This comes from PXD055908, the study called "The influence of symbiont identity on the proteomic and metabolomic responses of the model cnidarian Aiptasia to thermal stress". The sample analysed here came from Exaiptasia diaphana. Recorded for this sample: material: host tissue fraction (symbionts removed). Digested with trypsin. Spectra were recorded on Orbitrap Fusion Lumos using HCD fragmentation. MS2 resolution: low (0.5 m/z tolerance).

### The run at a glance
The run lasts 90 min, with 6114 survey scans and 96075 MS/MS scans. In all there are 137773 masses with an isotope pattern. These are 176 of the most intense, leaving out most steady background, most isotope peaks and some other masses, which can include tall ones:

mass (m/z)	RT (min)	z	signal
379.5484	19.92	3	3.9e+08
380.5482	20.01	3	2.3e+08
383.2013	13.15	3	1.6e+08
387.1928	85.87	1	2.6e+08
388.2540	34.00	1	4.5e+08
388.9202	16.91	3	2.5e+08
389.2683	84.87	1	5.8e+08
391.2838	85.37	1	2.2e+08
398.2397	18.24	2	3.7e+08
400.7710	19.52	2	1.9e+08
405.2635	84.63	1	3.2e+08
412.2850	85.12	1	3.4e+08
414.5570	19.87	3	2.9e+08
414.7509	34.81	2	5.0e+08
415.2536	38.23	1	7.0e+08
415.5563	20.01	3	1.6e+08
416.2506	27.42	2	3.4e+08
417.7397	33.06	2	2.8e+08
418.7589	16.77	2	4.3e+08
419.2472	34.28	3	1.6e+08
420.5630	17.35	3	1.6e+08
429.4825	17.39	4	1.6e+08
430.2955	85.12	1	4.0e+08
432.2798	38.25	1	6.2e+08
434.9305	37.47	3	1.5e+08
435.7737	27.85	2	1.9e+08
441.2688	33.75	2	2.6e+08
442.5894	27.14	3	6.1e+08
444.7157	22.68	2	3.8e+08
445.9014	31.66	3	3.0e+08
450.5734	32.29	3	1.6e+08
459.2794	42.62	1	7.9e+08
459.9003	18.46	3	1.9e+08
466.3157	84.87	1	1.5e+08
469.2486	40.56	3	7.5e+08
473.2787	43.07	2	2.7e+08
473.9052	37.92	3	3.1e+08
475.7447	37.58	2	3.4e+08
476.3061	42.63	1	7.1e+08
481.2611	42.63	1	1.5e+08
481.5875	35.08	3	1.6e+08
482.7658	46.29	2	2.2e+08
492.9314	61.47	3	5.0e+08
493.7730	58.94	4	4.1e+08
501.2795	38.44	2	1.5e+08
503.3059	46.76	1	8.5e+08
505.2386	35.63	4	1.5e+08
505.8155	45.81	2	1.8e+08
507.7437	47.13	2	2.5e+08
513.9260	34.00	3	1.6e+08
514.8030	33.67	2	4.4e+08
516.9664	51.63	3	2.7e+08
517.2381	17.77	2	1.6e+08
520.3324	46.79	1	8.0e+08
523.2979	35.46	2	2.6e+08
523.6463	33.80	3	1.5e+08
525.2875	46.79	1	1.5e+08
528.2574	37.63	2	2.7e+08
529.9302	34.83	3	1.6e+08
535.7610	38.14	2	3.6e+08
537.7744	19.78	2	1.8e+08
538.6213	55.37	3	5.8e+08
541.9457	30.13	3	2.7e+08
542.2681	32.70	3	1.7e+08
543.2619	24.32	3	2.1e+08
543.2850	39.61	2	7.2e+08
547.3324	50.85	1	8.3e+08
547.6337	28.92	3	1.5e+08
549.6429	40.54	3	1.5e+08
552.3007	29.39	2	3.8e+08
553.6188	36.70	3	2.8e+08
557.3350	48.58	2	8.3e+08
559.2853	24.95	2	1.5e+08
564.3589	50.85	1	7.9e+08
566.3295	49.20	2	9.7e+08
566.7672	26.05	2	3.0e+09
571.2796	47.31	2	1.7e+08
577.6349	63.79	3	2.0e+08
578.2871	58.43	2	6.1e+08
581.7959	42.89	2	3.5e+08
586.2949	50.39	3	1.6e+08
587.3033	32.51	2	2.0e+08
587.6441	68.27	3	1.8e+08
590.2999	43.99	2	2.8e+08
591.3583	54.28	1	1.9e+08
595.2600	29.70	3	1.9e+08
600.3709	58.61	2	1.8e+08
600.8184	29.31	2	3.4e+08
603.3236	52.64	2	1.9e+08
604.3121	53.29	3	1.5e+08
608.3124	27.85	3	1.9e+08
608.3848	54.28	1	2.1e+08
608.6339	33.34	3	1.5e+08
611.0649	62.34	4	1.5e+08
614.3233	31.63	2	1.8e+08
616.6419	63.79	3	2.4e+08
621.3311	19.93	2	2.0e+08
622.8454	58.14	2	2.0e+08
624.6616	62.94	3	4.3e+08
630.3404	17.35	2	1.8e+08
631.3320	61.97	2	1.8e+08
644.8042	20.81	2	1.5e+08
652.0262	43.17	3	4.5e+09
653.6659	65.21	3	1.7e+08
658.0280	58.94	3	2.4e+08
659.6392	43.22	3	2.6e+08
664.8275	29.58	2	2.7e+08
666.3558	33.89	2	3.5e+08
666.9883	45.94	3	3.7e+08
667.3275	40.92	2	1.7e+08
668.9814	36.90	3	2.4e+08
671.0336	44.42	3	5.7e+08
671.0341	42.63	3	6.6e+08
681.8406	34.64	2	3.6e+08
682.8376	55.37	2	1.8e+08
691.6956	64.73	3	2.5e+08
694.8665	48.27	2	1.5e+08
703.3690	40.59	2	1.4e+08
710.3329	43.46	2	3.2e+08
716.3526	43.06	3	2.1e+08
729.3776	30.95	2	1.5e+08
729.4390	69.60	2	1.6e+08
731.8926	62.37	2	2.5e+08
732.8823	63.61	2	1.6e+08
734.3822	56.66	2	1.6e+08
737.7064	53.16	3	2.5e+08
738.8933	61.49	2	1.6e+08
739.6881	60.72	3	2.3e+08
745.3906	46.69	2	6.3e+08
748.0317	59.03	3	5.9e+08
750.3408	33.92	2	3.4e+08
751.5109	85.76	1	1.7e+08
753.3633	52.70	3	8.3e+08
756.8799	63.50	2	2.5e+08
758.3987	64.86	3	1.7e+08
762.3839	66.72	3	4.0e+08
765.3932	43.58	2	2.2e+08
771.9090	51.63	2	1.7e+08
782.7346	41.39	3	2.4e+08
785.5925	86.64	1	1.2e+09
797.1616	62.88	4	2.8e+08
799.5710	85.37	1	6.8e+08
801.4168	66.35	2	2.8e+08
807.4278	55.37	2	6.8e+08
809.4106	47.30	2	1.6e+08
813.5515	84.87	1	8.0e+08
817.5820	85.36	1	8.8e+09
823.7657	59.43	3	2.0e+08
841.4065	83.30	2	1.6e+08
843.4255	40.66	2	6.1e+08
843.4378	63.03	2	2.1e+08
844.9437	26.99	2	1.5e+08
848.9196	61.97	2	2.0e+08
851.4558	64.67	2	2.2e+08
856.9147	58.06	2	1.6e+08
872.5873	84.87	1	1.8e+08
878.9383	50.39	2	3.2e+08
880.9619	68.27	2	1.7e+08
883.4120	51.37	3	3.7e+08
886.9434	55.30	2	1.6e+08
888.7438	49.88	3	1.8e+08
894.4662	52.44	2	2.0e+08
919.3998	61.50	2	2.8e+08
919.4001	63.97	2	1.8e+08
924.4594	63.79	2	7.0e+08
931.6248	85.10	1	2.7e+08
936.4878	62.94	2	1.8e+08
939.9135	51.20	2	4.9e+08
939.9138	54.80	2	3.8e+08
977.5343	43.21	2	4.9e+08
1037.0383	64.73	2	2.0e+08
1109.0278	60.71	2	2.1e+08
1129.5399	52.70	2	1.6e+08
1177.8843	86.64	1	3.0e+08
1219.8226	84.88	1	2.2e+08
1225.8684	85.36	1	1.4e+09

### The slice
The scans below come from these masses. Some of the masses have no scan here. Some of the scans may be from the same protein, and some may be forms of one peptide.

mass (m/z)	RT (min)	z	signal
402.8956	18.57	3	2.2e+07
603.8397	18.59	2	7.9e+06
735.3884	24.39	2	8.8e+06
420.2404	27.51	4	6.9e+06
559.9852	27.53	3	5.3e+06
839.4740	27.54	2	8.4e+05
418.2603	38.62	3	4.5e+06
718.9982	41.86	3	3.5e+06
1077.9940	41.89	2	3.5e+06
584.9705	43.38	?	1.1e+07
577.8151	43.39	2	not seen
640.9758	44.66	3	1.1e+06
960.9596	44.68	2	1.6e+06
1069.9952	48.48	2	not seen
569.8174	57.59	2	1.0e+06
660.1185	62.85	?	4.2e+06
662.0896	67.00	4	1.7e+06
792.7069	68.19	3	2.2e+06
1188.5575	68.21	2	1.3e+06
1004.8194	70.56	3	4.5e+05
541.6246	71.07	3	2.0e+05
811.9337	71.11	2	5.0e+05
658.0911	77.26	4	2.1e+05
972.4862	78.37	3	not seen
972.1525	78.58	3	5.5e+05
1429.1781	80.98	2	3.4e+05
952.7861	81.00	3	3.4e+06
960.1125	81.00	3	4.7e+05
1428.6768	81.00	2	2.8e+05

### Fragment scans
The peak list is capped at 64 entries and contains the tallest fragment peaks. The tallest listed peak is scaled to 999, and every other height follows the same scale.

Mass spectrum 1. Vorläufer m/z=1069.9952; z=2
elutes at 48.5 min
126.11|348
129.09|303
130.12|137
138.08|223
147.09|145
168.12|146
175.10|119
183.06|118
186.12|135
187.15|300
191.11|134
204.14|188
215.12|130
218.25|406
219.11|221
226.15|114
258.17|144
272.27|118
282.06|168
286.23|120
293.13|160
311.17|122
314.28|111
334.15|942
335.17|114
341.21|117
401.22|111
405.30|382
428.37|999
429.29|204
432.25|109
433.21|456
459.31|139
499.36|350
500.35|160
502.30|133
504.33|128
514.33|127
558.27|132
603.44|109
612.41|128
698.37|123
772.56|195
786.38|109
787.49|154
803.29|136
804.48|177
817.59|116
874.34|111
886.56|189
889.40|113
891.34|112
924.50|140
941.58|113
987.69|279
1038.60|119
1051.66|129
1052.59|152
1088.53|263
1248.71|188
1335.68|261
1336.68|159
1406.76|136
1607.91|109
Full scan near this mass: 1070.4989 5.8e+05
Annotated peaks: y4+ 428.37, b3+ 334.15, b4+ 433.21, y2+ 218.25, a4+ 405.30, y5+ 499.36, y1-H2O+ 129.09, y9+ 987.69, y10+ 1088.53, y12+ 1335.68, b2+ 219.11, y4+ M+1 429.29, y7+ 772.56, y8+ 886.56, y11+ 1248.71, b8+ or y15++ 804.48, y12+ M+1 1336.68, b8-NH3+ 787.49, y1+ 147.09, y13+ 1406.76, a2+ 191.11, a5+ 504.33, y6+ 612.41, b5-H2O+ 514.33, b9+ 891.34, y3-NH3+ 314.28, b9-NH3+ 874.34, y15+ 1607.91, b8-H2O+ 786.38
First choice: SMDVVSNASC(+57.02)TTNC(+57.02)LAPIAK
Conf.: 0.99
From: Glyceraldehyde-3-phosphate dehydrogenase (A0A913WWP2)

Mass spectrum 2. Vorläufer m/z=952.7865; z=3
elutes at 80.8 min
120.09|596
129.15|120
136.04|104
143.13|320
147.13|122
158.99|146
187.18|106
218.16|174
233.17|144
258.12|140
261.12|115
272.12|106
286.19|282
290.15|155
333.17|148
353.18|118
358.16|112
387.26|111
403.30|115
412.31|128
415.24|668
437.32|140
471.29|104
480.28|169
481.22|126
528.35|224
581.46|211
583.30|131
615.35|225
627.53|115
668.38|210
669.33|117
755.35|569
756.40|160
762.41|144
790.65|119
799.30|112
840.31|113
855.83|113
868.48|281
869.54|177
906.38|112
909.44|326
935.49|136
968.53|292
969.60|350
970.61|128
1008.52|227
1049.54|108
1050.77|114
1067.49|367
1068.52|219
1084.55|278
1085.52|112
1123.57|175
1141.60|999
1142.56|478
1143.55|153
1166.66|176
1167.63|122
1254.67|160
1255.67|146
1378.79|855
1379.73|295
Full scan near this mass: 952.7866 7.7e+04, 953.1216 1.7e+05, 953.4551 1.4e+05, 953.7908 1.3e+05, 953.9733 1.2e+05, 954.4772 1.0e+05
Annotated peaks: y11+ 1141.60, imm F 120.09, y7+ 755.35, y11+ M+1 1142.56, b9+ 1067.49, y9+ 969.60, b8+ 968.53, y8+ 868.48, y10+ 1084.55, b9+ M+1 1068.52, y5+ 581.46, y6+ 668.38, y8+ M+1 869.54, b10+ 1166.66, y11-H2O+ 1123.57, y2+ 218.16, y4+ 480.28, y7+ M+1 756.40, y12+ 1254.67, a3+ 290.15, y3+ 333.17, y12+ M+1 1255.67, a2+ 233.17, b17-H2O++ 935.49, y9+ M+1 970.61, y1+ 147.13, b10+ M+1 1167.63, y1-H2O+ 129.15, y6+ M+1 669.33, b2+ 261.12, b7+ 840.31, y10+ M+1 1085.52, b9-H2O+ 1049.54, imm Y 136.04
First choice: FLGYTEEQVVSSDFIGDTISSTFDAK
Conf.: 0.99
From: Glyceraldehyde-3-phosphate dehydrogenase (A0A913WWP2)

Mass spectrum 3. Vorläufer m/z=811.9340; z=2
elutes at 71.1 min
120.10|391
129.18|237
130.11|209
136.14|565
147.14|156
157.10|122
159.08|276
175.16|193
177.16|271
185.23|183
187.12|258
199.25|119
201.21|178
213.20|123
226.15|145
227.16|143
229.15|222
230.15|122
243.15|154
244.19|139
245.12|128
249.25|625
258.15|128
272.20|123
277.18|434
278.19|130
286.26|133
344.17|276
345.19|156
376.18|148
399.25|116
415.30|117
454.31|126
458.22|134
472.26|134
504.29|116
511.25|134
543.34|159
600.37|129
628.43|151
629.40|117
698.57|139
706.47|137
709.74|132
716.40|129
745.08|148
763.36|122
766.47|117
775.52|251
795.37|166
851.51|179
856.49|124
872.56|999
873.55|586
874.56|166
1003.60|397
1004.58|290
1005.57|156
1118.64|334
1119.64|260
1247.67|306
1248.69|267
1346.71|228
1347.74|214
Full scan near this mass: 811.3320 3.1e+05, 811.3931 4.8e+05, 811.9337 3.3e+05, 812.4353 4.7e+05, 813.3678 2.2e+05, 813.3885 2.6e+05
Annotated peaks: y8+ 872.56, a2+ 249.25, y8+ M+1 873.55, b2+ 277.18, y9+ 1003.60, imm F 120.10, y10+ 1118.64, y11+ 1247.67, y9+ M+1 1004.58, y11+ M+1 1248.69, y10+ M+1 1119.64, y7+ 775.52, y12+ 1346.71, y2-NH3+ 229.15, y12+ M+1 1347.74, y1+ 175.16, y6+ 628.43, b3+ 376.18, y4+ 458.22, y1-H2O+ 157.10
First choice: YIVEDMPFGLIVAR
Conf.: 0.99
From: Opine dehydrogenase domain-containing protein (A0A913Y7G6)

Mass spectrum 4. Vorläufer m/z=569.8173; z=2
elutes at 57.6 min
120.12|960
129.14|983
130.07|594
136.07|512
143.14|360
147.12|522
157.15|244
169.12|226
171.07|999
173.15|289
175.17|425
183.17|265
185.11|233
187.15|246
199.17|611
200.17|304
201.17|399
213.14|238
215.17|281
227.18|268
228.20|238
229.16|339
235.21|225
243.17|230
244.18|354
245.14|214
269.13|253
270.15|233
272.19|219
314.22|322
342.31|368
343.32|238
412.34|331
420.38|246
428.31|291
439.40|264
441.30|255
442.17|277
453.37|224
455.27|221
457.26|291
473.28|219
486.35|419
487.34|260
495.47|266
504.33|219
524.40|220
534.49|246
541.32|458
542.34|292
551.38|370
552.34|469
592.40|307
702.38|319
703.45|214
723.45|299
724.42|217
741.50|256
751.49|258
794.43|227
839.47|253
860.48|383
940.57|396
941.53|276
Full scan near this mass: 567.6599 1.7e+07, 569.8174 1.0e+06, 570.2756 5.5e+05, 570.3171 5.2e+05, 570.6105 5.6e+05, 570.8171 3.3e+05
Annotated peaks: a2+ 171.07, y1-H2O+ 129.14, b2+ 199.17, y1+ 147.12, y4+ 486.35, y8+ 940.57, b3+ 314.22, y8+ M+1 941.53
First choice: VVDLLLHMAQ
Conf.: 0.90
From: Glyceraldehyde-3-phosphate dehydrogenase (A0A913WWP2)

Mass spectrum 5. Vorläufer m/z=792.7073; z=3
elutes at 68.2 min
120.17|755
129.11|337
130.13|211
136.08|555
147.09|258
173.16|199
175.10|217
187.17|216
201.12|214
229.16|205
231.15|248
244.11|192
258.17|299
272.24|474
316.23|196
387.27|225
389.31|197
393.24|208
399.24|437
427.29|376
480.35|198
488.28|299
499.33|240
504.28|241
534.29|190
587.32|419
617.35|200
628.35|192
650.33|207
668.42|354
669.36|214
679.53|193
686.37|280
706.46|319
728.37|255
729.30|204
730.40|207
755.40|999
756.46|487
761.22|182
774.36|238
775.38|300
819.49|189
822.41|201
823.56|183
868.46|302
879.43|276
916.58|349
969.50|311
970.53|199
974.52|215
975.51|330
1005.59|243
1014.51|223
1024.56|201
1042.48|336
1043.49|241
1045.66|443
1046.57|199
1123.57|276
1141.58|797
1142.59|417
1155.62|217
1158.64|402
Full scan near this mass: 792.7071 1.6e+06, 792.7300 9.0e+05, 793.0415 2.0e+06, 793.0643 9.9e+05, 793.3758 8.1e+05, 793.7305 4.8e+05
Relative to scan 2, the neutral mass is about 480.24 Da lighter. Recurring here: that scan's y1+, y4+, y6+, y7+, y8+, y9+ and y11+. Moved by the same mass: scan 2's b8+ to 488.28 (b4+ here), b9+ to 587.32 (b5+ here), b10+ to 686.37 (b6+ here).
Annotated peaks: y7+ 755.40, y11+ 1141.58, imm F 120.17, y7+ M+1 756.46, b5+ 587.32, y11+ M+1 1142.59, y6+ 668.42, y1-H2O+ 129.11, b9+ 975.51, y9+ 969.50, y8+ 868.46, b4+ 488.28, b6+ 686.37, y11-H2O+ 1123.57, y1+ 147.09, b2+ 231.15, y2-NH3+ 201.12, y6-H2O+ 650.33, y9+ M+1 970.53, y4+ 480.35, y3-NH3+ 316.23
First choice: TEEQVVSSDFIGDTISSTFDAK
Conf.: 0.99
From: Glyceraldehyde-3-phosphate dehydrogenase (A0A913WWP2)

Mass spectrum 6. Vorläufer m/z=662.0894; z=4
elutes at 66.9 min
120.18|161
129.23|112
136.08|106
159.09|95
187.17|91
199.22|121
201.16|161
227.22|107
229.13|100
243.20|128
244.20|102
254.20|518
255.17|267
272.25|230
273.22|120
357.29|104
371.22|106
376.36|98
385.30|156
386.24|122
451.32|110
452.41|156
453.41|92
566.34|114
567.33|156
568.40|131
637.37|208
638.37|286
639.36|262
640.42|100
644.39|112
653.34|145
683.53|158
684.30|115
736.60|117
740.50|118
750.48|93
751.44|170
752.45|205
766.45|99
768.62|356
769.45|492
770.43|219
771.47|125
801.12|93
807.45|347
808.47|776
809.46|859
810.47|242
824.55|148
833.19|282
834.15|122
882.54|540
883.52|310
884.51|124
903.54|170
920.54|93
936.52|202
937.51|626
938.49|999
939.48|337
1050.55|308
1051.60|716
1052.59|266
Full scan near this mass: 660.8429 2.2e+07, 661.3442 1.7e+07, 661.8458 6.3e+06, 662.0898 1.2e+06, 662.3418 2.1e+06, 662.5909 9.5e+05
Annotated peaks: b8+ or y16++ 882.54, b7+ 769.45, y14++ 768.62, y15++ 833.19, b7+ M+1 770.43, b7-NH3+ 752.45, b7-H2O+ 751.44, y8+ 903.54, imm F 120.18, y12++ 683.53, y8++ 452.41, b7++ 385.30, b2+ 199.22, b4+ 451.32, y7+ 766.45, y3+ 376.36
First choice: VVHDNFGIVEGLM(+15.99)TTIHAFTATQK
Conf.: 0.99
From: Glyceraldehyde-3-phosphate dehydrogenase (A0A913WWP2)

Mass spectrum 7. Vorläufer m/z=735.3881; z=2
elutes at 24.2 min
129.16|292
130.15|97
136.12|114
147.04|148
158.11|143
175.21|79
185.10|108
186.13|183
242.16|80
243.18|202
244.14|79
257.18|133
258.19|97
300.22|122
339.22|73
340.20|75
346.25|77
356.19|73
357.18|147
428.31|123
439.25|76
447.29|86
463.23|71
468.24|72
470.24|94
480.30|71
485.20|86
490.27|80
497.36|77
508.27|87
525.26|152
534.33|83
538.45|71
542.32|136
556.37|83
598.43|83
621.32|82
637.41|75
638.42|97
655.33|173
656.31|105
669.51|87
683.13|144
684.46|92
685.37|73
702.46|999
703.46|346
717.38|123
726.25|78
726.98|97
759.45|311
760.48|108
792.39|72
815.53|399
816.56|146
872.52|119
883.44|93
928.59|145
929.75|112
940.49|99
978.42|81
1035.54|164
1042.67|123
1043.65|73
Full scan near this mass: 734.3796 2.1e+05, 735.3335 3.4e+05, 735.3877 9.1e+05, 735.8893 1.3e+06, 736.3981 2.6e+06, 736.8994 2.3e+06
Annotated peaks: y8+ 702.46, y9+ 815.53, y8+ M+1 703.46, y1-H2O+ 129.16, b2+ 186.13, b6+ 655.33, b5-NH3+ 525.26, y1+ 147.04, y9+ M+1 816.56, y10+ 928.59, a2+ 158.11, b5+ 542.32, b4+ 428.31, y11+ 1042.67, b3+ 300.22, b6-NH3+ 638.42, y8-H2O+ 684.46, y5+ 447.29, y6+ 534.33, y4+ 346.25, b6-H2O+ 637.41, y11+ M+1 1043.65
First choice: (+57.02)-GANQNIIPASTGAAK
Conf.: 0.70
From: Glyceraldehyde-3-phosphate dehydrogenase (A0A913WWP2), if the peptide is right

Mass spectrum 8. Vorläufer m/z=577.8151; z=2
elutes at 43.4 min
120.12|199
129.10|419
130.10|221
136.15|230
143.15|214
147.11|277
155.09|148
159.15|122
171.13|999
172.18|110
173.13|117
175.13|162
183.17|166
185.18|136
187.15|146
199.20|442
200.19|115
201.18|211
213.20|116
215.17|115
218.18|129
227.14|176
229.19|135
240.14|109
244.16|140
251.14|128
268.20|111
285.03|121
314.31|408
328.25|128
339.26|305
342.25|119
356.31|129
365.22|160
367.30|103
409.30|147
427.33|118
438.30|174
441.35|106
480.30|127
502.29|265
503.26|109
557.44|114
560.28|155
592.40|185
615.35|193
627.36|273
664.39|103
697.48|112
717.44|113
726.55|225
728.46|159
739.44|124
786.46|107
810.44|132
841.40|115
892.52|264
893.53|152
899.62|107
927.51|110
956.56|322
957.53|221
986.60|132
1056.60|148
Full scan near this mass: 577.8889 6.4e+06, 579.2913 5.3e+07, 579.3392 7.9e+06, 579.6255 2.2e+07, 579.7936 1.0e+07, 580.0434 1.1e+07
Against scan 4, this peptide measures about 16.00 Da heavier. Recurring here: that scan's b2+, b3+ and y1+. Shifted by that mass: that scan's y4+ to 502.29, y8+ to 956.56.
Annotated peaks: a2+ 171.13, b2+ 199.20, y1-H2O+ 129.10, b3+ 314.31, y8+ 956.56, y1+ 147.11, y4+ 502.29, y8+ M+1 957.53, y2-NH3+ 201.18, y5+ 615.35, y3+ 365.22, y6+ 728.46, b4-H2O+ 409.30, y2+ 218.18, b4+ 427.33, y7+ 841.40, y4+ M+1 503.26
First choice: VVDLLLHM(+15.99)AQ
Conf.: 0.99
From: Glyceraldehyde-3-phosphate dehydrogenase (A0A913WWP2)

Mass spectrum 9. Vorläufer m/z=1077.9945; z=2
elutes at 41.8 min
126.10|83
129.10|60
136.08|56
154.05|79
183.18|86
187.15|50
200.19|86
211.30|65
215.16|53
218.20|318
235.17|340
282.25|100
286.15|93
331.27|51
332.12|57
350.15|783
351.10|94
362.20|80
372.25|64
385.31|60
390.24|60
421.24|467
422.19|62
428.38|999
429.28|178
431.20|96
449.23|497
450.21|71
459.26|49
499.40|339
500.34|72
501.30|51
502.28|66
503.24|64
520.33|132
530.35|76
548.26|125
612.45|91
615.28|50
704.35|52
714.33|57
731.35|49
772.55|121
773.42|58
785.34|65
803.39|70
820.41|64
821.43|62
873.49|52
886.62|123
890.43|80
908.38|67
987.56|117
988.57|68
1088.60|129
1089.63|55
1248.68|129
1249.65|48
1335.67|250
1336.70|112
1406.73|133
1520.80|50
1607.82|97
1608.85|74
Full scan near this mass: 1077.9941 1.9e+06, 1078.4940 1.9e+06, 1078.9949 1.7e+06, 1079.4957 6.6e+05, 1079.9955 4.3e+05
Compared with scan 1, this peptide measures about 16.00 Da heavier. Shared peaks include scan 1's y7+, y8+, y9+, y10+, y11+, y12+, y13+ and y15+. Shifted by that mass: that scan's b2+ to 235.17, b3+ to 350.15, b4+ to 449.23.
Annotated peaks: y4+ 428.38, b3+ 350.15, b4+ 449.23, a4+ 421.24, b2+ 235.17, y5+ 499.40, y2+ 218.20, y12+ 1335.67, y4+ M+1 429.28, y13+ 1406.73, a5+ 520.33, y10+ 1088.60, y11+ 1248.68, b5+ 548.26, y8+ 886.62, y7+ 772.55, y9+ 987.56, y12+ M+1 1336.70, y15+ 1607.82, b4-H2O+ 431.20, b3+ M+1 351.10, y6+ 612.45, y2-H2O+ 200.19, b9-NH3+ 890.43, b5-H2O+ 530.35, y15+ M+1 1608.85, y5+ M+1 500.34, b4+ M+1 450.21, b8-NH3+ 803.39, y9+ M+1 988.57, b8+ 820.41, y1-H2O+ 129.10, y7+ M+1 773.42, b3-H2O+ 332.12, y10+ M+1 1089.63, y3+ 331.27, y14+ 1520.80, b7-H2O+ 731.35, y11+ M+1 1249.65
First choice: SM(+15.99)DVVSNASC(+57.02)TTNC(+57.02)LAPIAK
Conf.: 0.99
From: Glyceraldehyde-3-phosphate dehydrogenase (A0A913WWP2)

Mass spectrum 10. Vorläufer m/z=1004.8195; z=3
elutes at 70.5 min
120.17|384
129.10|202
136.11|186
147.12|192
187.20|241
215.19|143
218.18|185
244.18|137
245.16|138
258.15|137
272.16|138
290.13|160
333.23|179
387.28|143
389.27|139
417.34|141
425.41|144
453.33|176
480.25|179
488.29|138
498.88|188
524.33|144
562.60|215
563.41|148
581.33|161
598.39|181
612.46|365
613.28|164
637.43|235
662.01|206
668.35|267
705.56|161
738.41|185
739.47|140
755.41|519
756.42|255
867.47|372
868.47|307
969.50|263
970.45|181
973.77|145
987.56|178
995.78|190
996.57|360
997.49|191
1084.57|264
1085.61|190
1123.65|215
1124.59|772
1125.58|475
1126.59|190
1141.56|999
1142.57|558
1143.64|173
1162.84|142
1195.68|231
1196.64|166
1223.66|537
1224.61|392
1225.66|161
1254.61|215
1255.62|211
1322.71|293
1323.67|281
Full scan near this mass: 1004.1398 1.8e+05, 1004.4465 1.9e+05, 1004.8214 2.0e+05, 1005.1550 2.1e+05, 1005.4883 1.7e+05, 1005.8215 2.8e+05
Against scan 2, the neutral mass is about 156.10 Da heavier. The peaks in common include scan 2's y5+, y6+, y7+, y8+, y9+, y10+, y11+ and y12+. Shifted by that mass: scan 2's b2+ to 417.34 (b3+ here), b7+ to 996.57 (b8+ here), b8+ to 1124.59 (b9+ here), b9+ to 1223.66 (b10+ here), b10+ to 1322.71 (b11+ here).
Annotated peaks: y11+ 1141.56, b9+ 1124.59, y11+ M+1 1142.57, b10+ 1223.66, y7+ 755.41, b9+ M+1 1125.58, b10+ M+1 1224.61, imm F 120.17, b7+ 867.47, b10++ 612.46, b8+ 996.57, y8+ 868.47, b11+ 1322.71, b11+ M+1 1323.67, y6+ 668.35, y10+ 1084.57, y9+ 969.50, y7+ M+1 756.42, b5+ 637.43, a10+ 1195.68, y12+ 1254.61, y12+ M+1 1255.62, b11++ 662.01, a1+ or y1-H2O+ 129.10, y1+ 147.12, b8+ M+1 997.49, y10+ M+1 1085.61, b8++ 498.88, imm Y 136.11, b6+ 738.41, y2+ 218.18, y9+ M+1 970.45, y3+ 333.23, y4+ 480.25, y5+ 581.33, b12++ 705.56, b3+ 417.34, a3+ 389.27
First choice: RFLGYTEEQVVSSDFIGDTISSTFDAK
Conf.: 0.99
From: Glyceraldehyde-3-phosphate dehydrogenase (A0A913WWP2)

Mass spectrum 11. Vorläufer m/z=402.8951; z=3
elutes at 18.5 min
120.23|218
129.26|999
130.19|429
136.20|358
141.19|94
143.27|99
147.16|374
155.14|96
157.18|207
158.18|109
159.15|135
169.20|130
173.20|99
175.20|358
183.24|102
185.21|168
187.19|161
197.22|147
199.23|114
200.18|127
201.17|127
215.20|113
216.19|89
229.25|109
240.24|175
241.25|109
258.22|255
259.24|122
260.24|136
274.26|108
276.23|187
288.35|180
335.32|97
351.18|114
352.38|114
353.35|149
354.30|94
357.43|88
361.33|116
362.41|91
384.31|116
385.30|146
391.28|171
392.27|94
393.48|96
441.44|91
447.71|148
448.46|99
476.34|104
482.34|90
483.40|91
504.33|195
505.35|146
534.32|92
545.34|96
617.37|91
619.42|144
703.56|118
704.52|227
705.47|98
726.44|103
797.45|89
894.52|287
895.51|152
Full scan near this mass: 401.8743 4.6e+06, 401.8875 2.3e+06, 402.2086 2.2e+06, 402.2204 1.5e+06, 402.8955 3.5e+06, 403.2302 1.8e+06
Annotated peaks: y1-H2O+ 129.26, y1+ 147.16, imm Y 136.20, y8+ 894.52, a2+ or b3++ 157.18, b2+ 185.21, y8+ M+1 895.51, y8++ 447.71, y2+ 260.24, y3+ 361.33, y4+ 476.34, y6+ 726.44, y7+ 797.45
First choice: LAKPASYDTIK
Conf.: 0.99
From: Glyceraldehyde-3-phosphate dehydrogenase (A0A913WWP2)

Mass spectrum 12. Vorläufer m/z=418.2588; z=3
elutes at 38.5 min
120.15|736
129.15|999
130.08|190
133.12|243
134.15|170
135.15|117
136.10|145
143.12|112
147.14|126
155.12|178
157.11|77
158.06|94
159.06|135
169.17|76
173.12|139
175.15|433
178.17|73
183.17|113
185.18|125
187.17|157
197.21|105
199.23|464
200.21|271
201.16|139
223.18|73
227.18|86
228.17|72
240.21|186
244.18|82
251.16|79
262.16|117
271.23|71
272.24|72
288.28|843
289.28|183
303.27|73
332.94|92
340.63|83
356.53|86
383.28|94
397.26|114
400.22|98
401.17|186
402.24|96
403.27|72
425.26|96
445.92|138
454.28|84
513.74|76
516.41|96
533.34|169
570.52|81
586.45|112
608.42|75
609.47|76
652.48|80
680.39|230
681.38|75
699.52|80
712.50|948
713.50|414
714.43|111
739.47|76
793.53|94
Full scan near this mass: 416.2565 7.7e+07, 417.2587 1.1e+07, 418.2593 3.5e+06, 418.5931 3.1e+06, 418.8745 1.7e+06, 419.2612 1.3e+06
Annotated peaks: y6+ 712.50, y2+ 288.28, a2+ 199.23, y1+ 175.15, y6+ M+1 713.50, y4+ 516.41, b2+ 227.18, y10++ 570.52, y1-H2O+ 157.11, y9++ 513.74
First choice: LLGEKPVLDIR
Conf.: 0.99
From: Opine dehydrogenase domain-containing protein (A0A913Y7G6)

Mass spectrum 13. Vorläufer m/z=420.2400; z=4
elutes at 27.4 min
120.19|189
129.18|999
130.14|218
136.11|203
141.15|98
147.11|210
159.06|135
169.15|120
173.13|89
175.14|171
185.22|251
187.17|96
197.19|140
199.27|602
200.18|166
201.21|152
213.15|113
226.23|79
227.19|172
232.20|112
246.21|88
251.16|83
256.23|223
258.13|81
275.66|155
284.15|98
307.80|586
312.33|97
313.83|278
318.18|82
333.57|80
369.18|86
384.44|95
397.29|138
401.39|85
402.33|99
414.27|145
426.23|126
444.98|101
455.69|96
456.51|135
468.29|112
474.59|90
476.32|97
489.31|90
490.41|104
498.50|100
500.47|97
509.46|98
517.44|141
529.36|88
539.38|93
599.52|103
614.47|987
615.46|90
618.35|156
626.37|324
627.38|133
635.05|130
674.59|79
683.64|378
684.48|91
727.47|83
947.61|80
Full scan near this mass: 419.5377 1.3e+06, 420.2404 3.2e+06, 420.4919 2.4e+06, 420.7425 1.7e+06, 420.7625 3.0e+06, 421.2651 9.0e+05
Compared with scan 11, the neutral mass is about 471.27 Da heavier. Shared peaks include scan 11's b2+ and y1+. Shifted by that mass, divided by the ion's charge: scan 11's y8++ to 683.64 (y12++ here).
Annotated peaks: y1-H2O+ 129.18, y12++ 683.64, b2+ 185.22, y1+ 147.11, imm Y 136.11, y5+ 618.35, y11++ 635.05, y4+ 490.41, y10++ 599.52, y8++ or b9++ 474.59, y8+ or b9+ 947.61, y12-H2O++ 674.59
First choice: LAKPASYDTIKETIK
Conf.: 0.99
From: Glyceraldehyde-3-phosphate dehydrogenase (A0A913WWP2)

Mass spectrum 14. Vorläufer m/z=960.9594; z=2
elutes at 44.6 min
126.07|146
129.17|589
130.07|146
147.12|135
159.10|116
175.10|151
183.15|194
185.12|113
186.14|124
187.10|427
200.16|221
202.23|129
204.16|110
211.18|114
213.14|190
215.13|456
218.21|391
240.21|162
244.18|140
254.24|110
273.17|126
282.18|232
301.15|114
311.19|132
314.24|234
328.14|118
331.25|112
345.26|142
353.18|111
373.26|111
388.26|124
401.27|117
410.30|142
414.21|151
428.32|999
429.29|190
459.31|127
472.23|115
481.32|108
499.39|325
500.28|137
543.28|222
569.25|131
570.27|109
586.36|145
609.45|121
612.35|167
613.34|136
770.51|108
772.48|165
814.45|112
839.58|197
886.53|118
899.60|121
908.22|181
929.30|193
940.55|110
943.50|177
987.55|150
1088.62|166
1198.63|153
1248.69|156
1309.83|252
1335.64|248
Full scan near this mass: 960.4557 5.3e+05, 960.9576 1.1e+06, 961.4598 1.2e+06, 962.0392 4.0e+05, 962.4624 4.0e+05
Compared with scan 1, this peptide measures about 218.07 Da lighter. Shared peaks include that scan's y5+, y6+, y7+, y8+, y9+, y10+, y11+ and y12+. Shifted by that mass: scan 1's b4+ to 215.13 (b2+ here).
Annotated peaks: y4+ 428.32, y1-H2O+ 129.17, b2+ 215.13, a2+ 187.10, y2+ 218.21, y5+ 499.39, y12+ 1335.64, b3+ 314.24, y2-H2O+ 200.16, y4+ M+1 429.29, y6+ 612.35, y10+ 1088.62, y7+ 772.48, y11+ 1248.69, y9+ 987.55, b6+ 586.36, y4-H2O+ 410.30, y5+ M+1 500.28, y1+ 147.12, b6-NH3+ 569.25, y8+ 886.53, b4+ 401.27, y3+ 331.25, a4+ 373.26, y5-H2O+ 481.32
First choice: DVVSNASC(+57.02)TTNC(+57.02)LAPIAK
Conf.: 0.99
From: Glyceraldehyde-3-phosphate dehydrogenase (A0A913WWP2)

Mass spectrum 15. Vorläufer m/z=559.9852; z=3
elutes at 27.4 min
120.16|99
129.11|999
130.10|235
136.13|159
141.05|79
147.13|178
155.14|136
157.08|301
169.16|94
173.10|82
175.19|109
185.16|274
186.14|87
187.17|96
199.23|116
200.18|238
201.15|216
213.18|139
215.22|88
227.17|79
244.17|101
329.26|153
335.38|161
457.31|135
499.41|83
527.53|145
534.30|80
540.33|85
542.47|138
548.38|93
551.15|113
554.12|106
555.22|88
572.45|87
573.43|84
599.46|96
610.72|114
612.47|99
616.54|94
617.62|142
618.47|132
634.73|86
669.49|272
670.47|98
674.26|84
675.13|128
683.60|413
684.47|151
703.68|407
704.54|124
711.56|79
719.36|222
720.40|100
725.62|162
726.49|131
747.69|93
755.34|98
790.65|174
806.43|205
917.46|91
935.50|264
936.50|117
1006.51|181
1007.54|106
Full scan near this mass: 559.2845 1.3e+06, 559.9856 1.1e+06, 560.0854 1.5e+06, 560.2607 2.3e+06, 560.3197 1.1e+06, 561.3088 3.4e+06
Same neutral mass as scan 13, in a different charge state and at about the same time. Recurring here: scan 13's b2+, y1+, y10++, y11++ and y12++.
Annotated peaks: y1-H2O+ 129.11, y12++ 683.60, a2+ or b3++ 157.08, b2+ 185.16, y1+ 147.13, imm Y 136.13, prec-H2O+++ 554.12, y10++ 599.46, y13++ 747.69, y11++ 634.73
First choice: LAKPASYDTIKETIK
Conf.: 0.90
From: Glyceraldehyde-3-phosphate dehydrogenase (A0A913WWP2)

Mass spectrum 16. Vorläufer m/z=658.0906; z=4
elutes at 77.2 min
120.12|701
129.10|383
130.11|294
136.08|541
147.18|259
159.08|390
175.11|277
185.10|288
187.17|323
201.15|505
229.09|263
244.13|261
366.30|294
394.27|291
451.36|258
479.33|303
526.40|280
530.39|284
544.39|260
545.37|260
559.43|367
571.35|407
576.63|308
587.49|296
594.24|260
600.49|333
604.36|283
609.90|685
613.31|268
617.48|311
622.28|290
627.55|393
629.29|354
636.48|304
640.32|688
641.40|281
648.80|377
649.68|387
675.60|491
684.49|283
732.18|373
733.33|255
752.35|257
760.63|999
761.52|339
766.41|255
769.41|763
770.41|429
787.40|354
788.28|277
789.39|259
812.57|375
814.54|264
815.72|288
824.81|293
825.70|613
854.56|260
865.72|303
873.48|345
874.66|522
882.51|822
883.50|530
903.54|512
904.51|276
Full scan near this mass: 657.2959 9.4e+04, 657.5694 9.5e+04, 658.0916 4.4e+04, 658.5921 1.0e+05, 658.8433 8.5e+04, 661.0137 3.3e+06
Against scan 6, this peptide measures about 16.00 Da lighter. The peaks in common include scan 6's b4+, b7+, y7+ and y8+. Moved by the same mass, divided by the ion's charge: that scan's y12++ to 675.60, y14++ to 760.63, y15++ to 824.81.
Annotated peaks: y14++ 760.63, b8+ 882.51, b7+ 769.41, imm F 120.12, b8+ M+1 883.50, y16++ 874.66, y8+ 903.54, y12++ 675.60, b7+ M+1 770.41, y1-H2O+ 129.10, y13++ 732.18, y15++ 824.81, b17+++ 622.28, y5-H2O+ 530.39, y8+ M+1 904.51, y1+ 147.18, b4+ 451.36, b7-NH3+ or b21+++ 752.35, y7+ 766.41
First choice: VVHDNFGIVEGLMTTIHAFTATQK
Conf.: 0.99
From: Glyceraldehyde-3-phosphate dehydrogenase (A0A913WWP2)

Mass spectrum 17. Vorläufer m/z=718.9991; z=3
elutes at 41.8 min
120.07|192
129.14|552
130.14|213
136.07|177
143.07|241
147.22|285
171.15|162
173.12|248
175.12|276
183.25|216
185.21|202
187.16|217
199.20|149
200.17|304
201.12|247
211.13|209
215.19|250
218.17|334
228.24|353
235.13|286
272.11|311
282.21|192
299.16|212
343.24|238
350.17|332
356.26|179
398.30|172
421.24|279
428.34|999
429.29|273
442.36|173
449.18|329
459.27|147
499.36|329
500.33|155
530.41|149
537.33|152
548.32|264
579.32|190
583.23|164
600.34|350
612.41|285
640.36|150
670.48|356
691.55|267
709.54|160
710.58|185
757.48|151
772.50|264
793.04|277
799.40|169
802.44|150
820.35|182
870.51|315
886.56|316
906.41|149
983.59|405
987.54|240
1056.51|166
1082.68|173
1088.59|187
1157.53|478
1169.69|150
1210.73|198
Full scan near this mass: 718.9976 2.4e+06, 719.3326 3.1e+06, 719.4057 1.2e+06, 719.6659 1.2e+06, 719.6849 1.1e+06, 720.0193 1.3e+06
The same neutral mass as scan 9, in a different charge state and at about the same time. The peaks in common include scan 9's y2+, y4+, y5+, y6+, y7+, y8+, y9+ and y10+.
Annotated peaks: y4+ 428.34, y1-H2O+ 129.14, y2+ 218.17, b3+ 350.17, b4+ 449.18, y5+ 499.36, y8+ 886.56, y2-H2O+ 200.17, b2+ 235.13, y1+ 147.22, y6+ 612.41, a4+ 421.24, y4+ M+1 429.29, b5+ 548.32, y7+ 772.50, y9+ 987.54, y10+ 1088.59, b8-H2O+ 802.44
First choice: SM(+15.99)DVVSNASC(+57.02)TTNC(+57.02)LAPIAK
Conf.: 0.99
From: Glyceraldehyde-3-phosphate dehydrogenase (A0A913WWP2)

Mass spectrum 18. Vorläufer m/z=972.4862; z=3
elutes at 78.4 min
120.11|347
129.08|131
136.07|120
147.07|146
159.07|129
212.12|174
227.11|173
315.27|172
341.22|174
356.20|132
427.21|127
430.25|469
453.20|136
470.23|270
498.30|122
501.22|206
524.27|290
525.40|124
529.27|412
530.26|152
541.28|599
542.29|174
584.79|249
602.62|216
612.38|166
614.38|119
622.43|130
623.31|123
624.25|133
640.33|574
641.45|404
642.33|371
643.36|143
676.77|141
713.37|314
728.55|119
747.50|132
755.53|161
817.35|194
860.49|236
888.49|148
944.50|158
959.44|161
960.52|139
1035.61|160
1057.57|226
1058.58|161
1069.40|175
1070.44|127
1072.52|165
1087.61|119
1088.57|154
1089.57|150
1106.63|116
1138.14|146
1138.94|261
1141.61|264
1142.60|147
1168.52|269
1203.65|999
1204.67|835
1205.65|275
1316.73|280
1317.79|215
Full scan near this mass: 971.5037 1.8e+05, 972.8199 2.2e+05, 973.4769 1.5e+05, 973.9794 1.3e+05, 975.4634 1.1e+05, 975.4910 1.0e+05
Annotated peaks: y10+ 1203.65, y10+ M+1 1204.67, b5+ 541.28, b6+ 640.33, imm F 120.11, b5-NH3+ 524.27, y11+ 1316.73, b4+ 470.23, b11+ 1168.52, y11+ M+1 1317.79, y6+ 817.35, b10+ 1069.40, b5+ M+1 542.29, b2+ 212.12, b3+ 341.22, a6+ 612.38, y8+ 1035.61, y9-H2O+ 1088.57, y7+ 888.49, y1+ 147.07, y20++ 1138.14, b13++ 676.77, b4-NH3+ 453.20, b10+ M+1 1070.44, b5-NH3+ M+1 525.40, imm Y 136.07, y9+ 1106.63
First choice: NPEEAVPGC(+57.02)DVIAFVLPAFAHEQYLK as its M+1 isotope
Conf.: 0.99
From: Opine dehydrogenase domain-containing protein (A0A913Y7G6)

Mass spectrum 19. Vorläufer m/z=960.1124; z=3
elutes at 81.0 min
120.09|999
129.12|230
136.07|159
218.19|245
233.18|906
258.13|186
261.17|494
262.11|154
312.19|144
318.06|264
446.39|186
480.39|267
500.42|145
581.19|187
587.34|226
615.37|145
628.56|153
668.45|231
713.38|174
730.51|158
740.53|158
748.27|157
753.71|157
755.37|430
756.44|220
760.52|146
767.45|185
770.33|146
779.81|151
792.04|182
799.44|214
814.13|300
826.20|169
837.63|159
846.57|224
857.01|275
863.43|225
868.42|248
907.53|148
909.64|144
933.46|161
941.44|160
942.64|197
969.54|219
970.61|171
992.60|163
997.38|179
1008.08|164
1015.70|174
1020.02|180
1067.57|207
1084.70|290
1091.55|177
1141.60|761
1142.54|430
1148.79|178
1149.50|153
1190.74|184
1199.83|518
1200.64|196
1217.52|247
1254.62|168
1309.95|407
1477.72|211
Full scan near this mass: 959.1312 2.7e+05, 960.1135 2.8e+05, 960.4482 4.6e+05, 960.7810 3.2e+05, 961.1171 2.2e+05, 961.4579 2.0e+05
Compared with scan 2, the neutral mass is about 21.98 Da heavier. Shared peaks include that scan's y2+, y4+, y6+, y7+, y8+, y9+, y11+ and y12+.
Annotated peaks: imm F 120.09, a2+ 233.18, y11+ 1141.60, y22++ 1199.83, b2+ 261.17, y7+ 755.37, y11+ M+1 1142.54, y24++ 1309.95, y20++ or y10+ 1084.70, y16++ 857.01, y4+ 480.39, y8+ 868.42, y2+ 218.19, y6+ 668.45, y1-H2O+ 129.12, y7+ M+1 756.44, y9+ 969.54, b13+ 1477.72, b9+ 1067.57, y22-H2O++ 1190.74, y19++ 1020.02, y9+ M+1 970.61, y12+ 1254.62, imm Y 136.07, b13-H2O++ 730.51, y14++ 770.33
First choice: FLGYTEEQVVSSDFIGDTISSTFDAK with a sodium ion in place of a proton (+21.982 Da); the site is not settled
Conf.: 0.90
From: Glyceraldehyde-3-phosphate dehydrogenase (A0A913WWP2)

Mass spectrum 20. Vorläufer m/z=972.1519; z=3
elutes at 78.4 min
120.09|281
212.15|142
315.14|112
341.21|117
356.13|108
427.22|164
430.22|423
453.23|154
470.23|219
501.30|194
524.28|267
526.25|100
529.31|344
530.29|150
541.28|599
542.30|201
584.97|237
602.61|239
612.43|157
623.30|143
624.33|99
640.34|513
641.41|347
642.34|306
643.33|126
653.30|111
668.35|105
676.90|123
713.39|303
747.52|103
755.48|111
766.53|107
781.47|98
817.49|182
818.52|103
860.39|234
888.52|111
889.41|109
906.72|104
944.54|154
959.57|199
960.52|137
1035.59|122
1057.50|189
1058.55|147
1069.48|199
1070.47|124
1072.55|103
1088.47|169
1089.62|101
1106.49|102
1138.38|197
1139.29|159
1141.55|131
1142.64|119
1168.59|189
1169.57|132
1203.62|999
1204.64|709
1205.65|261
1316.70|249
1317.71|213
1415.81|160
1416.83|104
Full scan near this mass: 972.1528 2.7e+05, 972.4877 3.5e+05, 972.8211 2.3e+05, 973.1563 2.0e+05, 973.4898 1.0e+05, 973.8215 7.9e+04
Annotated peaks: y10+ 1203.62, y10+ M+1 1204.64, b5+ 541.28, b6+ 640.34, imm F 120.09, b5-NH3+ 524.28, y11+ 1316.70, y10++ 602.61, b11++ 584.97, b4+ 470.23, y11+ M+1 1317.71, b5+ M+1 542.30, b10+ 1069.48, y20++ 1138.38, b11+ 1168.59, y6+ 817.49, y12+ 1415.81, b4-NH3+ 453.23, b6-NH3+ 623.30, b2+ 212.15, b11+ M+1 1169.57, b10+ M+1 1070.47, b13++ 676.90, y8+ 1035.59, b3+ 341.21, y7+ 888.52, y12+ M+1 1416.83, y6+ M+1 818.52, y9+ 1106.49
First choice: NPEEAVPGC(+57.02)DVIAFVLPAFAHEQYLK
Conf.: 0.99
From: Opine dehydrogenase domain-containing protein (A0A913Y7G6)

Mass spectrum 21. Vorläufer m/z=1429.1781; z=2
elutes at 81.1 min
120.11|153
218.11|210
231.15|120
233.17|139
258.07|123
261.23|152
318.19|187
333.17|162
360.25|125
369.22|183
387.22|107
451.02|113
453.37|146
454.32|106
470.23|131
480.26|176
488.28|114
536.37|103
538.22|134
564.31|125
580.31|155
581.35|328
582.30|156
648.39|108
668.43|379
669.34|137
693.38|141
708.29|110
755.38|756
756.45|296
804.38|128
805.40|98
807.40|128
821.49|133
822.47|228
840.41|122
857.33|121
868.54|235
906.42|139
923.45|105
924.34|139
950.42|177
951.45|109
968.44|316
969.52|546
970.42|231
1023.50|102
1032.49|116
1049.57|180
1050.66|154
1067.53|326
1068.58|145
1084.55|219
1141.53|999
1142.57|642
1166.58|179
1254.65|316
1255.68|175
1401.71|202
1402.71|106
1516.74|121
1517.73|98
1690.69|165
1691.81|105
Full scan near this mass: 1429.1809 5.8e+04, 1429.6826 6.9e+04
Annotated peaks: y11+ 1141.53, y7+ 755.38, y11+ M+1 1142.57, y9+ 969.52, y6+ 668.43, y5+ 581.35, b9+ 1067.53, y12+ 1254.65, b8+ 968.44, y7+ M+1 756.45, y8+ 868.54, y9+ M+1 970.42, b7-H2O+ 822.47, y10+ 1084.55, y2+ 218.11, y13+ 1401.71, b3+ 318.19, b9-H2O+ 1049.57, b10+ 1166.58, b8-H2O+ 950.42, y4+ 480.26, y12+ M+1 1255.68, y16+ 1690.69, y3+ 333.17, b5+ 582.30, b2+ 261.23, a4+ 453.37, b9+ M+1 1068.58, b6-H2O+ 693.38, a2+ 233.17, y6+ M+1 669.34, b5-H2O+ or y5-NH3+ 564.31, b7+ 840.41, y14+ 1516.74, y13+ M+1 1402.71, y16+ M+1 1691.81, y14+ M+1 1517.73
First choice: FLGYTEEQVVSSDFIGDTISSTFDAK as its M+1 isotope
Conf.: 0.99
From: Glyceraldehyde-3-phosphate dehydrogenase (A0A913WWP2)

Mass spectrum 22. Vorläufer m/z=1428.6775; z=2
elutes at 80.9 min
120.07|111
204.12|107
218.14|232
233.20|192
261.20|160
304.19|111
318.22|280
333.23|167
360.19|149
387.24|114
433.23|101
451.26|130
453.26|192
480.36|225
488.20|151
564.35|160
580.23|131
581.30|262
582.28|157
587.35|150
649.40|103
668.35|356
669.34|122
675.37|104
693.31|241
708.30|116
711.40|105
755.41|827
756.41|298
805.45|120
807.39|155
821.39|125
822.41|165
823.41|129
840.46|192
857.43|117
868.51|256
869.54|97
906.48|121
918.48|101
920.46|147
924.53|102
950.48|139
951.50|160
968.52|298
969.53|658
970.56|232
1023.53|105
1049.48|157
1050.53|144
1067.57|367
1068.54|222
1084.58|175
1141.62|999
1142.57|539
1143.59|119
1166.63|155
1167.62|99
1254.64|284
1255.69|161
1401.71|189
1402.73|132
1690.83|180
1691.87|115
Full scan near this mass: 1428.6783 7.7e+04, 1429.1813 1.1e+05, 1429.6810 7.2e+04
Same neutral mass as scan 2, at another charge and at about the same time. The peaks in common include that scan's y5+, y6+, y7+, y8+, y9+, y10+, y11+ and y12+.
Annotated peaks: y11+ 1141.62, y7+ 755.41, y9+ 969.53, y11+ M+1 1142.57, b9+ 1067.57, y6+ 668.35, y7+ M+1 756.41, b8+ 968.52, y12+ 1254.64, b3+ 318.22, y5+ 581.30, y8+ 868.51, b6-H2O+ 693.31, y2+ 218.14, y9+ M+1 970.56, y4+ 480.36, b9+ M+1 1068.54, a4+ 453.26, a2+ 233.20, b7+ 840.46, y13+ 1401.71, y16+ 1690.83, y10+ 1084.58, y3+ 333.23, b7-H2O+ 822.41, y12+ M+1 1255.69, b2+ 261.20, b5-H2O+ or y5-NH3+ 564.35, b8-NH3+ or y9-H2O+ 951.50, b9-H2O+ 1049.48, b10+ 1166.63, b8-H2O+ 950.48, y13+ M+1 1402.73, y6+ M+1 669.34, y16+ M+1 1691.87, b6+ 711.40, b10+ M+1 1167.62, y8+ M+1 869.54
First choice: FLGYTEEQVVSSDFIGDTISSTFDAK
Conf.: 0.99
From: Glyceraldehyde-3-phosphate dehydrogenase (A0A913WWP2)

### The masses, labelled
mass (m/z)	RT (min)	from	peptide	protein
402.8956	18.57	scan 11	LAKPASYDTIK	Glyceraldehyde-3-phosphate dehydrogenase (A0A913WWP2)
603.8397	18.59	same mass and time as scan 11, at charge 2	LAKPASYDTIK	Glyceraldehyde-3-phosphate dehydrogenase (A0A913WWP2)
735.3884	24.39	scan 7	(+57.02)-GANQNIIPASTGAAK (uncertain)	Glyceraldehyde-3-phosphate dehydrogenase (A0A913WWP2), if the peptide is right
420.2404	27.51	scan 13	LAKPASYDTIKETIK	Glyceraldehyde-3-phosphate dehydrogenase (A0A913WWP2)
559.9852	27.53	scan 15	LAKPASYDTIKETIK	Glyceraldehyde-3-phosphate dehydrogenase (A0A913WWP2)
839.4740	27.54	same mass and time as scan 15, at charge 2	LAKPASYDTIKETIK	Glyceraldehyde-3-phosphate dehydrogenase (A0A913WWP2)
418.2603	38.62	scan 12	LLGEKPVLDIR	Opine dehydrogenase domain-containing protein (A0A913Y7G6)
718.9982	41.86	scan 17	SM(+15.99)DVVSNASC(+57.02)TTNC(+57.02)LAPIAK	Glyceraldehyde-3-phosphate dehydrogenase (A0A913WWP2)
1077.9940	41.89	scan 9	SM(+15.99)DVVSNASC(+57.02)TTNC(+57.02)LAPIAK	Glyceraldehyde-3-phosphate dehydrogenase (A0A913WWP2)
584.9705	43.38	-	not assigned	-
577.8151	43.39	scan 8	VVDLLLHM(+15.99)AQ	Glyceraldehyde-3-phosphate dehydrogenase (A0A913WWP2)
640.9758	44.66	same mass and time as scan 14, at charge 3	DVVSNASC(+57.02)TTNC(+57.02)LAPIAK	Glyceraldehyde-3-phosphate dehydrogenase (A0A913WWP2)
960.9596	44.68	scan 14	DVVSNASC(+57.02)TTNC(+57.02)LAPIAK	Glyceraldehyde-3-phosphate dehydrogenase (A0A913WWP2)
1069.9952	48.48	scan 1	SMDVVSNASC(+57.02)TTNC(+57.02)LAPIAK	Glyceraldehyde-3-phosphate dehydrogenase (A0A913WWP2)
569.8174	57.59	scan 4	VVDLLLHMAQ	Glyceraldehyde-3-phosphate dehydrogenase (A0A913WWP2)
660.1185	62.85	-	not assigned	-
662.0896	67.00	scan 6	VVHDNFGIVEGLM(+15.99)TTIHAFTATQK	Glyceraldehyde-3-phosphate dehydrogenase (A0A913WWP2)
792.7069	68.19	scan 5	TEEQVVSSDFIGDTISSTFDAK	Glyceraldehyde-3-phosphate dehydrogenase (A0A913WWP2)
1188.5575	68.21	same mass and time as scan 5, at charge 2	TEEQVVSSDFIGDTISSTFDAK	Glyceraldehyde-3-phosphate dehydrogenase (A0A913WWP2)
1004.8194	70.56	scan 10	RFLGYTEEQVVSSDFIGDTISSTFDAK	Glyceraldehyde-3-phosphate dehydrogenase (A0A913WWP2)
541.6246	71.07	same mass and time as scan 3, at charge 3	YIVEDMPFGLIVAR	Opine dehydrogenase domain-containing protein (A0A913Y7G6)
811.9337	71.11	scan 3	YIVEDMPFGLIVAR	Opine dehydrogenase domain-containing protein (A0A913Y7G6)
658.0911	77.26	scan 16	VVHDNFGIVEGLMTTIHAFTATQK	Glyceraldehyde-3-phosphate dehydrogenase (A0A913WWP2)
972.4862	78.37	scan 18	NPEEAVPGC(+57.02)DVIAFVLPAFAHEQYLK as its M+1 isotope	Opine dehydrogenase domain-containing protein (A0A913Y7G6)
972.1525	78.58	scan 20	NPEEAVPGC(+57.02)DVIAFVLPAFAHEQYLK	Opine dehydrogenase domain-containing protein (A0A913Y7G6)
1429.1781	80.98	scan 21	FLGYTEEQVVSSDFIGDTISSTFDAK as its M+1 isotope	Glyceraldehyde-3-phosphate dehydrogenase (A0A913WWP2)
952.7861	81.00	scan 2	FLGYTEEQVVSSDFIGDTISSTFDAK	Glyceraldehyde-3-phosphate dehydrogenase (A0A913WWP2)
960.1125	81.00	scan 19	FLGYTEEQVVSSDFIGDTISSTFDAK and a sodium ion in place of a proton (+21.982 Da), position not fixed by the fragments	Glyceraldehyde-3-phosphate dehydrogenase (A0A913WWP2)
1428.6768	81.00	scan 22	FLGYTEEQVVSSDFIGDTISSTFDAK	Glyceraldehyde-3-phosphate dehydrogenase (A0A913WWP2)

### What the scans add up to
- Scans 1, 2, 4, 5, 6, 8, 9, 10, 11, 13, 14, 15, 16, 17, 19, 21 and 22: 9 peptides of Glyceraldehyde-3-phosphate dehydrogenase (A0A913WWP2). These scans cover residues 142-185, 248-262, 272-298 and 324-333 of its 333 residues. Scan 7 may belong here too.
- Scans 3, 12, 18 and 20: 3 peptides of Opine dehydrogenase domain-containing protein (A0A913Y7G6). These scans cover residues 78-103, 191-201 and 330-343 of its 400 residues.